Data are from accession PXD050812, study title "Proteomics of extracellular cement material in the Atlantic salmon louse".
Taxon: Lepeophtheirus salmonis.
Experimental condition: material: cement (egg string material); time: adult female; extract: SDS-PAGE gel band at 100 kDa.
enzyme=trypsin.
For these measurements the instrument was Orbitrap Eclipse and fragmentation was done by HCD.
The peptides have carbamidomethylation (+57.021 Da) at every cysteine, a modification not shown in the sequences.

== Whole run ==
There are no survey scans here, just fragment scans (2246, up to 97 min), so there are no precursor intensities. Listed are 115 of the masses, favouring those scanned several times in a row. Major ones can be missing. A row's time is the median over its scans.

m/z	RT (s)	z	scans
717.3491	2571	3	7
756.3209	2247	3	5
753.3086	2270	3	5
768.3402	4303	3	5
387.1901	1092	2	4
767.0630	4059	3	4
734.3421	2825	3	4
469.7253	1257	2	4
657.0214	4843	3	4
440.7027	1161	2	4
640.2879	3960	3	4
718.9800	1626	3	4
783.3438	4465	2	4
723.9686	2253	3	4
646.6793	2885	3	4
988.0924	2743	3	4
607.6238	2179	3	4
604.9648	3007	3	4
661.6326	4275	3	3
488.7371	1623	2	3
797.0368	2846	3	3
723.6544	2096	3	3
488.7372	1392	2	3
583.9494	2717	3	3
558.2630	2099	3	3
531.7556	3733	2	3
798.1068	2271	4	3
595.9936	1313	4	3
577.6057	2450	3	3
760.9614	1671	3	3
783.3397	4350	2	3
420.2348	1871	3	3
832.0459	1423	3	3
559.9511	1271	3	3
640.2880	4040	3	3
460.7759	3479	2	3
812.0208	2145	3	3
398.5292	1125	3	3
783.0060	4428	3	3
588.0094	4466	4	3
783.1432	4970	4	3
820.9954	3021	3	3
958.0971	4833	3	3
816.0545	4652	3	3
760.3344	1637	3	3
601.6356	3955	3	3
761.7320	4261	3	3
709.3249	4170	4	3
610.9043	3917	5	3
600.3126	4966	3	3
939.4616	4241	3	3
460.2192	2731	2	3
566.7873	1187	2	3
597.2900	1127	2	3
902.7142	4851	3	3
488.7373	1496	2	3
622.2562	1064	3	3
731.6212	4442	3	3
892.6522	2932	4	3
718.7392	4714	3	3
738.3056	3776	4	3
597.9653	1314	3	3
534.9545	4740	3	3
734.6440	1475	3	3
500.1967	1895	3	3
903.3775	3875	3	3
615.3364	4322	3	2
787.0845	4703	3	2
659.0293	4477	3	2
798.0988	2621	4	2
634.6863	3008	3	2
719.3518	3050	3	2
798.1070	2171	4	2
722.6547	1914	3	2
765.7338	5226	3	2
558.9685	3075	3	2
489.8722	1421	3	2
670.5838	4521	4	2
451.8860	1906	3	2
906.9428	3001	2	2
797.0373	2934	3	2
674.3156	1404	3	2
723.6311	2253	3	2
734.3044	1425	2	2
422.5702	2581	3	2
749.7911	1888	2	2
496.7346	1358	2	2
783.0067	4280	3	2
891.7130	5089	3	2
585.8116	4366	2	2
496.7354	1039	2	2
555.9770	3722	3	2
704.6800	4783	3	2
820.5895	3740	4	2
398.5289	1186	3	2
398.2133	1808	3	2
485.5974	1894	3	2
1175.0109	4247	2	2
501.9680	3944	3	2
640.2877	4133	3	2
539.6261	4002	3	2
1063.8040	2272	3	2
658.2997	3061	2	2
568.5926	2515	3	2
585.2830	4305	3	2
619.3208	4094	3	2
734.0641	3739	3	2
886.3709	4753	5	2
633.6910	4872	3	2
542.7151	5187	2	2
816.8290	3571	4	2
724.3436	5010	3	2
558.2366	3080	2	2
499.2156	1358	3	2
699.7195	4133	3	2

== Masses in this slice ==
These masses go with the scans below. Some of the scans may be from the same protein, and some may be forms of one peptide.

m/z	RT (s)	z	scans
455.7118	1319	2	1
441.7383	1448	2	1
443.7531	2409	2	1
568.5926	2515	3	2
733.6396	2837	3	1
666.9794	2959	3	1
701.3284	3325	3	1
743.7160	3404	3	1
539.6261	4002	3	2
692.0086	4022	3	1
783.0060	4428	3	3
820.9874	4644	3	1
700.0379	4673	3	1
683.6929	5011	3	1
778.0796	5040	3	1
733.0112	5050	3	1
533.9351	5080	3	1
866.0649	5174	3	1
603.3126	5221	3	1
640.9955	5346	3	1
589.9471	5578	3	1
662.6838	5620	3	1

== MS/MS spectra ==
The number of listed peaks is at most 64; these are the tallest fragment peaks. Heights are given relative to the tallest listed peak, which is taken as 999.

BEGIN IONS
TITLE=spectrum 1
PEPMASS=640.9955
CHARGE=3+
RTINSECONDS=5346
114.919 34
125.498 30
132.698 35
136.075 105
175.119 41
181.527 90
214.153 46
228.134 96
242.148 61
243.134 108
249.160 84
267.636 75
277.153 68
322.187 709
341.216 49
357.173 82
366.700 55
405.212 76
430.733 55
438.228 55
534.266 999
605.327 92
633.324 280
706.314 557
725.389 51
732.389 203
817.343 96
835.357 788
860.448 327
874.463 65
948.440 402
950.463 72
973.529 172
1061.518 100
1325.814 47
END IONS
Matched peaks: 175.119 is y1+, 322.187 is y2+, 267.636 is y4++, 706.314 is y6+, 835.357 is y7+, 948.440 is y8+, 1061.518 is y9+, 277.153 is b2+, 405.212 is b3+, 633.324 is b5+, 732.389 is b6+, 860.448 is b7+, 973.529 is b8+, 817.343 is y7-H2O+, 249.160 is a2+, 605.327 is a5+, 214.153 is LQ-CO internal, 228.134 is VQ internal, 242.148 is LQ internal, 243.134 is LE internal, 341.216 is VQI internal, 357.173 is QEV internal, 136.075 is imm(Y)
Possible sequences:
  YLQEVVQILEGDPDFR, probability 0.99
Protein: EFhand protein NUCB1 [Nasonia vitripennis] (Nucb1, A0A0K2VGS6)

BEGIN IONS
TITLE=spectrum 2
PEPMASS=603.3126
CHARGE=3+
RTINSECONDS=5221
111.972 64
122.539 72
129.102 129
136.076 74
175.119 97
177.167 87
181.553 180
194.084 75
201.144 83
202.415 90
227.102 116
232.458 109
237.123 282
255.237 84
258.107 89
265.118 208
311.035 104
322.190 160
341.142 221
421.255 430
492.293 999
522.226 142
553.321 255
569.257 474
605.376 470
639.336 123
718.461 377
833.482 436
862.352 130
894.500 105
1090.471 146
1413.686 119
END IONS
Matched peaks: 175.119 is y1+, 322.190 is y2+, 421.255 is y3+, 492.293 is y4+, 605.376 is y5+, 718.461 is y6+, 833.482 is y7+, 265.118 is b2+, 862.352 is b7+, 1090.471 is b9+, 237.123 is a2+, 227.102 is PE internal, 258.107 is EQ internal, 569.257 is PENLD internal, 136.076 is imm(Y)
Possible sequences:
  TYEQPENLDLLAVFR, probability 0.99
Protein: alpha-glucosidase (A0A0K2UDR3)

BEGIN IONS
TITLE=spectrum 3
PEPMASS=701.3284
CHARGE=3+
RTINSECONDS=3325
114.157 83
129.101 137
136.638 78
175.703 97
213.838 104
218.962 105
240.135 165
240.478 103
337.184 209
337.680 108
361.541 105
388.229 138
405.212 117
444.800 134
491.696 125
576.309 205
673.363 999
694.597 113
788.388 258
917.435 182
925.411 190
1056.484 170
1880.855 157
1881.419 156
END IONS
Matched peaks: 388.229 is y4+, 576.309 is y6+, 673.363 is y7+, 337.184 is y7++, 788.388 is y8+, 917.435 is y9+, 405.212 is b3+, 240.135 is b2-H2O+, 925.411 is b7-H2O+
Possible sequences:
  EKFPYYDLEEDPSTGGVR, probability 0.90
Protein: Hypoxia up-regulated protein 1 (A0A0K2TA14)

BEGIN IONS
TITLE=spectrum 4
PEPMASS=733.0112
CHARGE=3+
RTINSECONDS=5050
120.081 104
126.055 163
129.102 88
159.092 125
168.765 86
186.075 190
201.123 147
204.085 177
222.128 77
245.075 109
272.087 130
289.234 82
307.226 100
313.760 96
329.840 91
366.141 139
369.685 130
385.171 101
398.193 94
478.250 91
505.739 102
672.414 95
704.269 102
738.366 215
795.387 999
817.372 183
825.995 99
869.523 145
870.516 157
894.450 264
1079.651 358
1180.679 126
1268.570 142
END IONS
Matched peaks: 478.250 is y4+, 738.366 is y6+, 369.685 is y6++, 795.387 is y7+, 398.193 is y7++, 894.450 is y8+, 201.123 is b2+, 817.372 is b7+, 129.102 is y1-H2O+, 245.075 is DE internal, 159.092 is imm(W)
Possible sequences:
  LSEVSDWIDEEVGPYTETK, probability 0.90
Protein: Hypoxia up-regulated protein 1 (A0A0K2TA14)

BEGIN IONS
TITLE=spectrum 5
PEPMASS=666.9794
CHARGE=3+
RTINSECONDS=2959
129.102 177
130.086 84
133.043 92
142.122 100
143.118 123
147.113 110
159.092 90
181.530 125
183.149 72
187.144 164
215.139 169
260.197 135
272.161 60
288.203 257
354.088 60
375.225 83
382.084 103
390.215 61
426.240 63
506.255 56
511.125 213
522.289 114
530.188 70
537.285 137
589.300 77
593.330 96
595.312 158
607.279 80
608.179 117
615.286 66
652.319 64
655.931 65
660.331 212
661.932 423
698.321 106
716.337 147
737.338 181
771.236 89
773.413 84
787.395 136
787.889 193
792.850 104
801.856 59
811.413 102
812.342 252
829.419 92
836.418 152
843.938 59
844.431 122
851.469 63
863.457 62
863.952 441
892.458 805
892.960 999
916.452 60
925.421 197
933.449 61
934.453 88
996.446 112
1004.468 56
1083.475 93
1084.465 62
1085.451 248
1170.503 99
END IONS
Matched peaks: 147.113 is y1+, 260.197 is y2+, 375.225 is y3+, 522.289 is y4+, 593.330 is y5+, 836.418 is y7+, 996.446 is y8+, 1083.475 is y9+, 1170.503 is y10+, 615.286 is b5+, 716.337 is b6+, 829.419 is b7+, 916.452 is b8+, 129.102 is y1-H2O+, 130.086 is y1-NH3+, 698.321 is b6-H2O+, 811.413 is b7-H2O+, 133.043 is imm(C(cam))
Possible sequences:
  SLHNYTLSSCDQAFDIK, probability 0.99
Protein: Coatomer subunit gamma (A0A0K2ULX4)

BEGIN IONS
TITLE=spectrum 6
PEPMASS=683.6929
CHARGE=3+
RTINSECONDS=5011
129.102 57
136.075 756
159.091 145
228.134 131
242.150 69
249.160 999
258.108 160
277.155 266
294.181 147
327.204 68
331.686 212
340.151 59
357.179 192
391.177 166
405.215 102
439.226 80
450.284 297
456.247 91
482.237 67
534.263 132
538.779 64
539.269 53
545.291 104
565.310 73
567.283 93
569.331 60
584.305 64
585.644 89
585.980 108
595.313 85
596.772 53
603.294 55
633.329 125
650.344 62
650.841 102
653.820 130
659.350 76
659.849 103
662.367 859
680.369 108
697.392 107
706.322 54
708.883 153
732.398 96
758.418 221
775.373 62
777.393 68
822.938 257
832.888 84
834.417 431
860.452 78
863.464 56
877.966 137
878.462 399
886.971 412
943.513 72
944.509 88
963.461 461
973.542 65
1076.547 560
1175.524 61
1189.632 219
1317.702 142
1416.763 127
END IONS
Against scan 1, the neutral mass is about 128.09 Da heavier. The peaks in common include that scan's b2+, b3+, b5+, b6+, b7+ and b8+. Moved by the same mass, divided by the ion's charge: that scan's y2+ to 450.284 (y3+ here), y4++ to 331.686 (y5++ here), y6+ to 834.417 (y7+ here), y7+ to 963.461 (y8+ here), y8+ to 1076.547 (y9+ here).
Matched peaks: 450.284 is y3+, 565.310 is y4+, 662.367 is y5+, 331.686 is y5++, 777.393 is y6+, 834.417 is y7+, 963.461 is y8+, 482.237 is y8++, 1076.547 is y9+, 538.779 is y9++, 1189.632 is y10+, 595.313 is y10++, 1317.702 is y11+, 659.350 is y11++, 1416.763 is y12+, 708.883 is y12++, 758.418 is y13++, 822.938 is y14++, 886.971 is y15++, 943.513 is y16++, 277.155 is b2+, 405.215 is b3+, 534.263 is b4+, 633.329 is b5+, 732.398 is b6+, 860.452 is b7+, 973.542 is b8+, 129.102 is y1-H2O+, 650.344 is y11-H2O++, 650.841 is y11-NH3++, 877.966 is y15-H2O++, 878.462 is y15-NH3++, 249.160 is a2+, 228.134 is VQ internal, 242.150 is LQ internal, 258.108 is QE internal, 327.204 is VVQ internal, 357.179 is QEV internal, 456.247 is QEVV internal, 136.075 is imm(Y), 659.849 is y11++ iso1
Possible sequences:
  YLQEVVQILEGDPDFRK, probability 0.99
Protein: EFhand protein NUCB1 [Nasonia vitripennis] (Nucb1, A0A0K2VGS6)

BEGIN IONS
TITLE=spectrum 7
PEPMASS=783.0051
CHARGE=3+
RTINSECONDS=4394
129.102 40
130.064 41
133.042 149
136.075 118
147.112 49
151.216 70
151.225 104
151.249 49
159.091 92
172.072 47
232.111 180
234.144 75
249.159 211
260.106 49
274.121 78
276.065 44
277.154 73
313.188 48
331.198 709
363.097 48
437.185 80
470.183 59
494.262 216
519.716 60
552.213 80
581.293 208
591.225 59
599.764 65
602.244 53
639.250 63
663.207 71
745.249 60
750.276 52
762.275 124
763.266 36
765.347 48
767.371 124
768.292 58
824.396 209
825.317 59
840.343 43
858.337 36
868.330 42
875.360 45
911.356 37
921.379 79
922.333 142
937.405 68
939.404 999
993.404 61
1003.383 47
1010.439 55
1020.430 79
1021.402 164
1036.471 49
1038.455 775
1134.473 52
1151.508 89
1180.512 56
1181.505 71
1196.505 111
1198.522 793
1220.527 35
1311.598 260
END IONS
Matched peaks: none made
Possible sequences: no peptide assigned
Some peaks fit a peptide that may have been co-isolated: YICDSEGNVICVDGWSYPSK/3 at m/z 783.68, with 147.112 is y1+, 234.144 is y2+, 277.154 is b2+, 331.198 is y3+, 437.185 is b3+, 494.262 is y4+, 552.213 is b4+, 581.293 is y5+, 767.371 is y6+, 768.292 is b6+, 824.396 is y7+, 1151.508 is b10+, 1198.522 is y10+, 1311.598 is y11+

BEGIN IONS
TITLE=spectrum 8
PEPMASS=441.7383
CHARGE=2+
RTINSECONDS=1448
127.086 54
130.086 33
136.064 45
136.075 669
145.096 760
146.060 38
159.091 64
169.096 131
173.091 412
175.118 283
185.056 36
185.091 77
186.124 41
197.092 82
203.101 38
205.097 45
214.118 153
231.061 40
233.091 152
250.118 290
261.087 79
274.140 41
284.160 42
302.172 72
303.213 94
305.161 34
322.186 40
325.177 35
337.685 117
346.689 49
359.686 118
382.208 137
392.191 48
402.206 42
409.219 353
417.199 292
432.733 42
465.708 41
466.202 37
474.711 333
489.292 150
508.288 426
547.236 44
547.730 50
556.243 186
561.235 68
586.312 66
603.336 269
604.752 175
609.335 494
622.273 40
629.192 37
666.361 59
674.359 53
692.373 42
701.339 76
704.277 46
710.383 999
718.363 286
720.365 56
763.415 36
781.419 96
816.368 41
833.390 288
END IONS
Matched peaks: 175.118 is y1+, 322.186 is y2+, 409.219 is y3+, 508.288 is y4+, 609.335 is y5+, 710.383 is y6+, 781.419 is y7+, 173.091 is b2+, 274.140 is b3+, 305.161 is y2-NH3+, 392.191 is y3-NH3+, 692.373 is y6-H2O+, 346.689 is y6-H2O++, 763.415 is y7-H2O+, 382.208 is y7-H2O++, 145.096 is a2+, 432.733 is p-H2O++, 185.091 is TT-H2O internal, 203.101 is TT internal, 284.160 is TTV-H2O internal, 302.172 is TTV internal
Possible sequences:
  TATTVSFR, probability 0.99
Protein: Hypoxia up-regulated protein 1 (A0A0K2TA14)

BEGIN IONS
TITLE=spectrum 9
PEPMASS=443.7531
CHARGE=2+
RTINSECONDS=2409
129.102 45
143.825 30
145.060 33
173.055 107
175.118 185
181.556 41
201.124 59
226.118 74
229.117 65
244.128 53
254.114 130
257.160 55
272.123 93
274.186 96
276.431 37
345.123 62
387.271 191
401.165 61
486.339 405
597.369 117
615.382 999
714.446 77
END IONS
Matched peaks: 175.118 is y1+, 274.186 is y2+, 387.271 is y3+, 486.339 is y4+, 615.382 is y5+, 714.446 is y6+, 173.055 is b2+, 272.123 is b3+, 401.165 is b4+, 257.160 is y2-NH3+, 597.369 is y5-H2O+, 254.114 is b3-H2O+, 145.060 is a2+, 244.128 is a3+, 201.124 is VE-CO internal, 229.117 is VE internal
Possible sequences:
  DGVEVLVR, probability 0.99
Protein: Coatomer subunit gamma (A0A0K2ULX4)

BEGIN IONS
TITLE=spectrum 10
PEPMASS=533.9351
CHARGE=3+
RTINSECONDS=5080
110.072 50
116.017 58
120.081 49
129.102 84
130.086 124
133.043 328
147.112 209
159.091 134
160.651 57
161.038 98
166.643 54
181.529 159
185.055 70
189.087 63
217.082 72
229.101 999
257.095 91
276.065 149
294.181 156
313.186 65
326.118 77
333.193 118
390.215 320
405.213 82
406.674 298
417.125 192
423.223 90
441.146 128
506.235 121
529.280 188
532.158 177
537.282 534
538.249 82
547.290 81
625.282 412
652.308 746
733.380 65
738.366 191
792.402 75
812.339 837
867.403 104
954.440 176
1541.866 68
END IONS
Matched peaks: 147.112 is y1+, 294.181 is y2+, 423.223 is y3+, 538.249 is y4+, 625.282 is y5+, 738.366 is y6+, 867.403 is y7+, 954.440 is y8+, 313.186 is b3+, 547.290 is b5+, 733.380 is b7+, 129.102 is y1-H2O+, 130.086 is y1-NH3+, 405.213 is y3-H2O+, 529.280 is b5-H2O+, 120.081 is imm(F)
Possible sequences:
  QIASFVSEISDEFK, probability 0.99
Protein: Coatomer subunit gamma (A0A0K2ULX4)

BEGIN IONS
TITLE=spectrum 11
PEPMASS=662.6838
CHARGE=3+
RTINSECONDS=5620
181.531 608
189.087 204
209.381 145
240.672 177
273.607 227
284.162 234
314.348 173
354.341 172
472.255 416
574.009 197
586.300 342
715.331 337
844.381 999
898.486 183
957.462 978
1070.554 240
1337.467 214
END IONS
Matched peaks: 472.255 is y4+, 586.300 is y5+, 715.331 is y6+, 844.381 is y7+, 957.462 is y8+, 1070.554 is y9+, 189.087 is b2+, 284.162 is b3-H2O+, 898.486 is b9-H2O+
Possible sequences:
  TSIADTIITIIEENPEAR, probability 0.90
Protein: Coatomer subunit gamma (A0A0K2ULX4)

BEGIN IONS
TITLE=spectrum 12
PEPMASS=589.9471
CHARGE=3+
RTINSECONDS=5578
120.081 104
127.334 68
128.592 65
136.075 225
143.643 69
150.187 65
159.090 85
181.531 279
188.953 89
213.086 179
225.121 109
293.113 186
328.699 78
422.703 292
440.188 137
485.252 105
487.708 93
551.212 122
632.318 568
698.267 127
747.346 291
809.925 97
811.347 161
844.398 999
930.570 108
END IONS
Matched peaks: 485.252 is y3+, 632.318 is y4+, 747.346 is y5+, 844.398 is y6+, 422.703 is y6++, 698.267 is b5+, 811.347 is b6+, 551.212 is b4-H2O+, 213.086 is PD internal, 293.113 is YE internal, 120.081 is imm(F), 136.075 is imm(Y)
Possible sequences:
  EEFYELIPDFFYR, probability 0.99
Protein: Hypoxia up-regulated protein 1 (A0A0K2TA14)

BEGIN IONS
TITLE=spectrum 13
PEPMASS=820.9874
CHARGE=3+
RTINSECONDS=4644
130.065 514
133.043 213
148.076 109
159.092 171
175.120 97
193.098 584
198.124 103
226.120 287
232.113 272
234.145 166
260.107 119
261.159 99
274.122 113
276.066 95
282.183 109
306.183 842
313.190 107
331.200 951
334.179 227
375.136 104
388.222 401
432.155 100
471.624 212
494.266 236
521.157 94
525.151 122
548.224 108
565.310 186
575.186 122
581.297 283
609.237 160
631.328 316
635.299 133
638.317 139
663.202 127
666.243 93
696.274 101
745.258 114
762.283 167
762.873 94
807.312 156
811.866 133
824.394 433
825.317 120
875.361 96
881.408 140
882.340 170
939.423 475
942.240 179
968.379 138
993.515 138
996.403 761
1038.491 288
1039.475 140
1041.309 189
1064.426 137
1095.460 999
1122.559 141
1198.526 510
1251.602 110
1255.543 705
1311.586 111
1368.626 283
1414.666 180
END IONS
Matched peaks: none made
Possible sequences: none found

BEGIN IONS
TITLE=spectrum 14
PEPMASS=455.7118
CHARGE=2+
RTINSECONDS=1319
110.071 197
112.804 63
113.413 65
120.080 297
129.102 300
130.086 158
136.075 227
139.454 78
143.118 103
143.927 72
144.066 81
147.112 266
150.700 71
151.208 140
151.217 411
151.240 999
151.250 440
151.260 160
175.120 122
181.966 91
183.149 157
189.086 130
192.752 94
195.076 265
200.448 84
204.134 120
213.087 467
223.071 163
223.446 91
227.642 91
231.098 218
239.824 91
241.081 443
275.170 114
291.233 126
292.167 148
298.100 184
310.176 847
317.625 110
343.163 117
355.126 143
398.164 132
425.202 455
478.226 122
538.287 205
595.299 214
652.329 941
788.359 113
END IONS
Matched peaks: 147.112 is y1+, 310.176 is y2+, 425.202 is y3+, 538.287 is y4+, 595.299 is y5+, 652.329 is y6+, 129.102 is y1-H2O+, 130.086 is y1-NH3+, 292.167 is y2-H2O+, 241.081 is b2-H2O+, 298.100 is b3-H2O+, 355.126 is b4-H2O+, 231.098 is a2+, 343.163 is GGLD internal, 136.075 is imm(Y)
Possible sequences:
  EEGGLDYK, probability 0.99
Protein: Coatomer subunit gamma (A0A0K2ULX4)

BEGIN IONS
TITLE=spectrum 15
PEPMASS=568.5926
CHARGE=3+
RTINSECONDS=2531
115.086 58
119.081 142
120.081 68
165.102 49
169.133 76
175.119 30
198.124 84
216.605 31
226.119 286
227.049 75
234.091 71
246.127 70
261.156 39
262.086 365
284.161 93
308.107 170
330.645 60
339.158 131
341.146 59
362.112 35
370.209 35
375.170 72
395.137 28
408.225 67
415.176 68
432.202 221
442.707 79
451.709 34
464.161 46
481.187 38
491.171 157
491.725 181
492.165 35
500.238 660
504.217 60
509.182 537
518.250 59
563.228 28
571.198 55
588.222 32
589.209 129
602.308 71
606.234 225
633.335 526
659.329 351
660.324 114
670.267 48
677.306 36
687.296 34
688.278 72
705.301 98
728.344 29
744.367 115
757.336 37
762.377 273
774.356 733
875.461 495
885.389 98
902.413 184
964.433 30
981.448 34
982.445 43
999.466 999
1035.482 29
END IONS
Matched peaks: none made
Possible sequences: unassigned

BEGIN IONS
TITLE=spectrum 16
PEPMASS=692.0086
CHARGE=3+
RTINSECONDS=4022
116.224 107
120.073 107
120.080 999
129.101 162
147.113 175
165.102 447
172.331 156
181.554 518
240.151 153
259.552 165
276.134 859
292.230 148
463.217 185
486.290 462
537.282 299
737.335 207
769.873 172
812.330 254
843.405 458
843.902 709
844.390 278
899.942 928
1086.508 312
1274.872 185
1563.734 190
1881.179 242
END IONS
Matched peaks: 147.113 is y1+, 486.290 is y4+, 769.873 is y13++, 899.942 is y15++, 276.134 is b2+, 843.405 is b14++, 129.101 is y1-H2O+, 1086.508 is b9-NH3+, 463.217 is IFSD internal, 120.080 is imm(F), 843.902 is b14++ iso1
Possible sequences:
  FQIFSDLHDEEVQPEIK, probability 0.90
Protein: Tripeptidyl-peptidase 2 (A0A0K2T109)

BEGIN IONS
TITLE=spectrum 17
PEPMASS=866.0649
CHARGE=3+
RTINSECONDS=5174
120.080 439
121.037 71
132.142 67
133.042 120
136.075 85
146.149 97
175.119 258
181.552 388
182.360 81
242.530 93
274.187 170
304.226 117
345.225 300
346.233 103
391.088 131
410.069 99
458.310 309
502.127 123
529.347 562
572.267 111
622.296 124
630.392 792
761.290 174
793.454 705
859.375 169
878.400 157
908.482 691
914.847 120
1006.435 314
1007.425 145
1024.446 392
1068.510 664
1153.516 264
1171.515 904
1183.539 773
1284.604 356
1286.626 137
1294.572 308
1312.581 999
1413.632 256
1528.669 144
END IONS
Matched peaks: 175.119 is y1+, 274.187 is y2+, 345.225 is y3+, 458.310 is y4+, 529.347 is y5+, 630.392 is y6+, 793.454 is y7+, 908.482 is y8+, 1068.510 is y9+, 1183.539 is y10+, 1312.581 is y11+, 622.296 is b6+, 1024.446 is b9+, 1171.515 is b10+, 1284.604 is b11+, 1413.632 is b12+, 1528.669 is b13+, 1294.572 is y11-H2O+, 1006.435 is b9-H2O+, 1007.425 is b9-NH3+, 1153.516 is b10-H2O+, 391.088 is DCD internal, 120.080 is imm(F), 133.042 is imm(C(cam)), 136.075 is imm(Y)
Possible sequences:
  ENGLAHLCEFIEDCDYTALAVR, probability 0.99
Protein: Coatomer subunit gamma (A0A0K2ULX4)

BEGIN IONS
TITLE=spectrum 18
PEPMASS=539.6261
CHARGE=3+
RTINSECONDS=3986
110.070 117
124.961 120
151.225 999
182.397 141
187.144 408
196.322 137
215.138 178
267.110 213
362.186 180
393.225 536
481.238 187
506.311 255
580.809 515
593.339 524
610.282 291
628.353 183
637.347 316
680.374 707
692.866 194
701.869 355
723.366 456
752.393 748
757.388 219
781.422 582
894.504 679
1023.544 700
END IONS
Matched peaks: 393.225 is y3+, 506.311 is y4+, 593.339 is y5+, 680.374 is y6+, 781.422 is y7+, 894.504 is y8+, 1023.544 is y9+, 580.809 is y10++, 637.347 is y11++, 701.869 is y12++, 752.393 is y13++, 215.138 is b2+, 723.366 is b6+, 362.186 is b6++, 692.866 is y12-H2O++, 187.144 is a2+, 267.110 is HE internal, 481.238 is TELH internal, 110.070 is imm(H)
Possible sequences:
  LTELHELTSSLFAR, probability 0.99
Protein: Hypoxia up-regulated protein 1 (A0A0K2TA14)

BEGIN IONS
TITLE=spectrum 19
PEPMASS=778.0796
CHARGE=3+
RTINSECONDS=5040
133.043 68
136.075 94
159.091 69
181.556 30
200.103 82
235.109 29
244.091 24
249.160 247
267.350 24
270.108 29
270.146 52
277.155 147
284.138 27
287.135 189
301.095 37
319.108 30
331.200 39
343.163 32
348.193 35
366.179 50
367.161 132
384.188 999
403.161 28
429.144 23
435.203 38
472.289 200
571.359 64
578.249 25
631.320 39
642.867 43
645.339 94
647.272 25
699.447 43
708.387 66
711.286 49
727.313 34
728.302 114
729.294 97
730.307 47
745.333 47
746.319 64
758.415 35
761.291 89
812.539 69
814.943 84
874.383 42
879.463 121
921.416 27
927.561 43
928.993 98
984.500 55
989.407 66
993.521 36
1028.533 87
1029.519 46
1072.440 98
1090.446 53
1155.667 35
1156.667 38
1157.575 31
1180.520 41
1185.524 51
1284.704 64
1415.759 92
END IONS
Matched peaks: 472.289 is y4+, 571.359 is y5+, 699.447 is y6+, 812.539 is y7+, 927.561 is y8+, 1155.667 is y10+, 1284.704 is y11+, 642.867 is y11++, 1415.759 is y12+, 708.387 is y12++, 814.943 is y14++, 879.463 is y15++, 928.993 is y16++, 1028.533 is y18++, 277.155 is b2+, 348.193 is b3+, 984.500 is y17-NH3++, 249.160 is a2+, 343.163 is VEN internal, 136.075 is imm(Y), 1156.667 is y10+ iso1
Possible sequences:
  LYAQVENVMEDIDLKVPISR, probability 0.99
Protein: Hypoxia up-regulated protein 1 (A0A0K2TA14)

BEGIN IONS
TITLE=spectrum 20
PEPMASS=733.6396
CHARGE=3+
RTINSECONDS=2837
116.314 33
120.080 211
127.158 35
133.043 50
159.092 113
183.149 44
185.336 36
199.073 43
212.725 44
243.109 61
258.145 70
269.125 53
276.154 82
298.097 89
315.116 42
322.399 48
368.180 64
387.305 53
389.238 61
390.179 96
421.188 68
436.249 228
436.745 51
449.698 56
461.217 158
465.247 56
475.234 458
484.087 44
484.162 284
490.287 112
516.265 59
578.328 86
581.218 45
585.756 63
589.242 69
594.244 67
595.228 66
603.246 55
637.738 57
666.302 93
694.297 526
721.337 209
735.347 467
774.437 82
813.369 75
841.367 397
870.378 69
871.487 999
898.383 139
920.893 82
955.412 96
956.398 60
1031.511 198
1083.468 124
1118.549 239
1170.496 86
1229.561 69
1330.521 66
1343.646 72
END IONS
Matched peaks: none made
Possible sequences: unidentified
Some peaks fit a peptide that may have been co-isolated: HCGEPLFGGQSCPGNITIEK/3 at m/z 734.34, with 276.154 is y2+, 298.097 is b2+, 389.238 is y3+, 484.162 is b4+, 490.287 is y4+, 581.218 is b5+, 694.297 is b6+, 774.437 is y7+, 841.367 is b7+, 871.487 is y8+, 898.383 is b8+, 955.412 is b9+, 1083.468 is b10+, 1118.549 is y10+, 1170.496 is b11+

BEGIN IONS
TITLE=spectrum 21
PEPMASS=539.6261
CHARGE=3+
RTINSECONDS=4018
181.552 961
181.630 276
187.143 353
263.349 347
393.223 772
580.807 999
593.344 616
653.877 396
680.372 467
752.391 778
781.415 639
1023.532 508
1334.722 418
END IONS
The same precursor as scan 18. Shared peaks include scan 18's y3+, y5+, y6+, y7+, y9+, y10++ and y13++.
Matched peaks: 393.223 is y3+, 593.344 is y5+, 680.372 is y6+, 781.415 is y7+, 1023.532 is y9+, 580.807 is y10++, 752.391 is y13++, 187.143 is a2+
Possible sequences:
  LTELHELTSSLFAR, probability 0.99
Protein: Hypoxia up-regulated protein 1 (A0A0K2TA14)

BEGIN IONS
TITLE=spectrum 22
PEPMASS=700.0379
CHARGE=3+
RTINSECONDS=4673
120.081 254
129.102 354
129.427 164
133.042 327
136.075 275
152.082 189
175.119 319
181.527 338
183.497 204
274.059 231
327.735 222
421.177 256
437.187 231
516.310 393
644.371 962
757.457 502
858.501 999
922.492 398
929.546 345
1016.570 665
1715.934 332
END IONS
Matched peaks: 175.119 is y1+, 516.310 is y4+, 644.371 is y5+, 757.457 is y6+, 858.501 is y7+, 929.546 is y8+, 1016.570 is y9+, 922.492 is b7+, 120.081 is imm(F), 133.042 is imm(C(cam)), 136.075 is imm(Y)
Possible sequences:
  LKQEYFLCSATLQDIIR, probability 0.98
Protein: Alpha-1,4 glucan phosphorylase (A0A0K2T8R5)

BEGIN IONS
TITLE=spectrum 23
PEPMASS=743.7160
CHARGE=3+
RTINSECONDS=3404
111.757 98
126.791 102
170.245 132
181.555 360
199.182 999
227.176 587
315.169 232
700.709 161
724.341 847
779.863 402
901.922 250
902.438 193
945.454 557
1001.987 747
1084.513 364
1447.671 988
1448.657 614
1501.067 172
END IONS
Matched peaks: 1084.513 is y9+, 1447.671 is y12+, 724.341 is y12++, 901.922 is y15++, 945.454 is y16++, 1001.987 is y17++, 227.176 is b2+, 779.863 is y13-NH3++, 199.182 is a2+, 315.169 is ISN internal
Possible sequences:
  LIISNIQPEHSGTYECLVR, probability 0.90
Protein: Basement membranespecific heparan sulfate proteoglycan core proteinlike [Megachile rotundata] (A0A0K2V1I5)

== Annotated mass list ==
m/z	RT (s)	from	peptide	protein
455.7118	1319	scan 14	EEGGLDYK	Coatomer subunit gamma (A0A0K2ULX4)
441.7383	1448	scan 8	TATTVSFR	Hypoxia up-regulated protein 1 (A0A0K2TA14)
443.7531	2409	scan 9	DGVEVLVR	Coatomer subunit gamma (A0A0K2ULX4)
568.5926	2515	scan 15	unknown	-
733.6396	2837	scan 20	unknown	-
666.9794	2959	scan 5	SLHNYTLSSCDQAFDIK	Coatomer subunit gamma (A0A0K2ULX4)
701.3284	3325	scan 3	EKFPYYDLEEDPSTGGVR	Hypoxia up-regulated protein 1 (A0A0K2TA14)
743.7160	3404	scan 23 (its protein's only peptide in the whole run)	LIISNIQPEHSGTYECLVR	Basement membranespecific heparan sulfate proteoglycan core proteinlike [Megachile rotundata] (A0A0K2V1I5) (rests on one peptide)
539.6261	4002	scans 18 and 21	LTELHELTSSLFAR	Hypoxia up-regulated protein 1 (A0A0K2TA14)
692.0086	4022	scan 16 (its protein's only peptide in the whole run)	FQIFSDLHDEEVQPEIK	Tripeptidyl-peptidase 2 (A0A0K2T109) (rests on one peptide)
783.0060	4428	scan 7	unknown	-
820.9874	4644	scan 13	unknown	-
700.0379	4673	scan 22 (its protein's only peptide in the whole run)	LKQEYFLCSATLQDIIR	Alpha-1,4 glucan phosphorylase (A0A0K2T8R5) (rests on one peptide)
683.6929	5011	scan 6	YLQEVVQILEGDPDFRK	Nucb1
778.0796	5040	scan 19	LYAQVENVMEDIDLKVPISR	Hypoxia up-regulated protein 1 (A0A0K2TA14)
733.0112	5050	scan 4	LSEVSDWIDEEVGPYTETK	Hypoxia up-regulated protein 1 (A0A0K2TA14)
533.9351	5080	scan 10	QIASFVSEISDEFK	Coatomer subunit gamma (A0A0K2ULX4)
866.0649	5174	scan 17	ENGLAHLCEFIEDCDYTALAVR	Coatomer subunit gamma (A0A0K2ULX4)
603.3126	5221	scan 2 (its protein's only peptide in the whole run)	TYEQPENLDLLAVFR	alpha-glucosidase (A0A0K2UDR3) (rests on one peptide)
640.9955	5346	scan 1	YLQEVVQILEGDPDFR	Nucb1
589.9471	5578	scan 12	EEFYELIPDFFYR	Hypoxia up-regulated protein 1 (A0A0K2TA14)
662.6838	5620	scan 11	TSIADTIITIIEENPEAR	Coatomer subunit gamma (A0A0K2ULX4)

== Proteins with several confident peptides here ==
- Scans 1 and 6: 2 peptides of EFhand protein NUCB1 [Nasonia vitripennis] (Nucb1, A0A0K2VGS6). These scans cover residues 53-69 of its 615 residues.
- Scans 3, 4, 8, 12, 18, 19 and 21: 6 peptides of Hypoxia up-regulated protein 1 (A0A0K2TA14). These scans cover residues 59-66, 109-126, 318-350, 732-750 and 756-769 of its 1011 residues.
- Scans 5, 9, 10, 11, 14 and 17: 6 peptides of Coatomer subunit gamma (A0A0K2ULX4). These scans cover residues 364-377, 408-455, 562-578 and 838-845 of its 875 residues.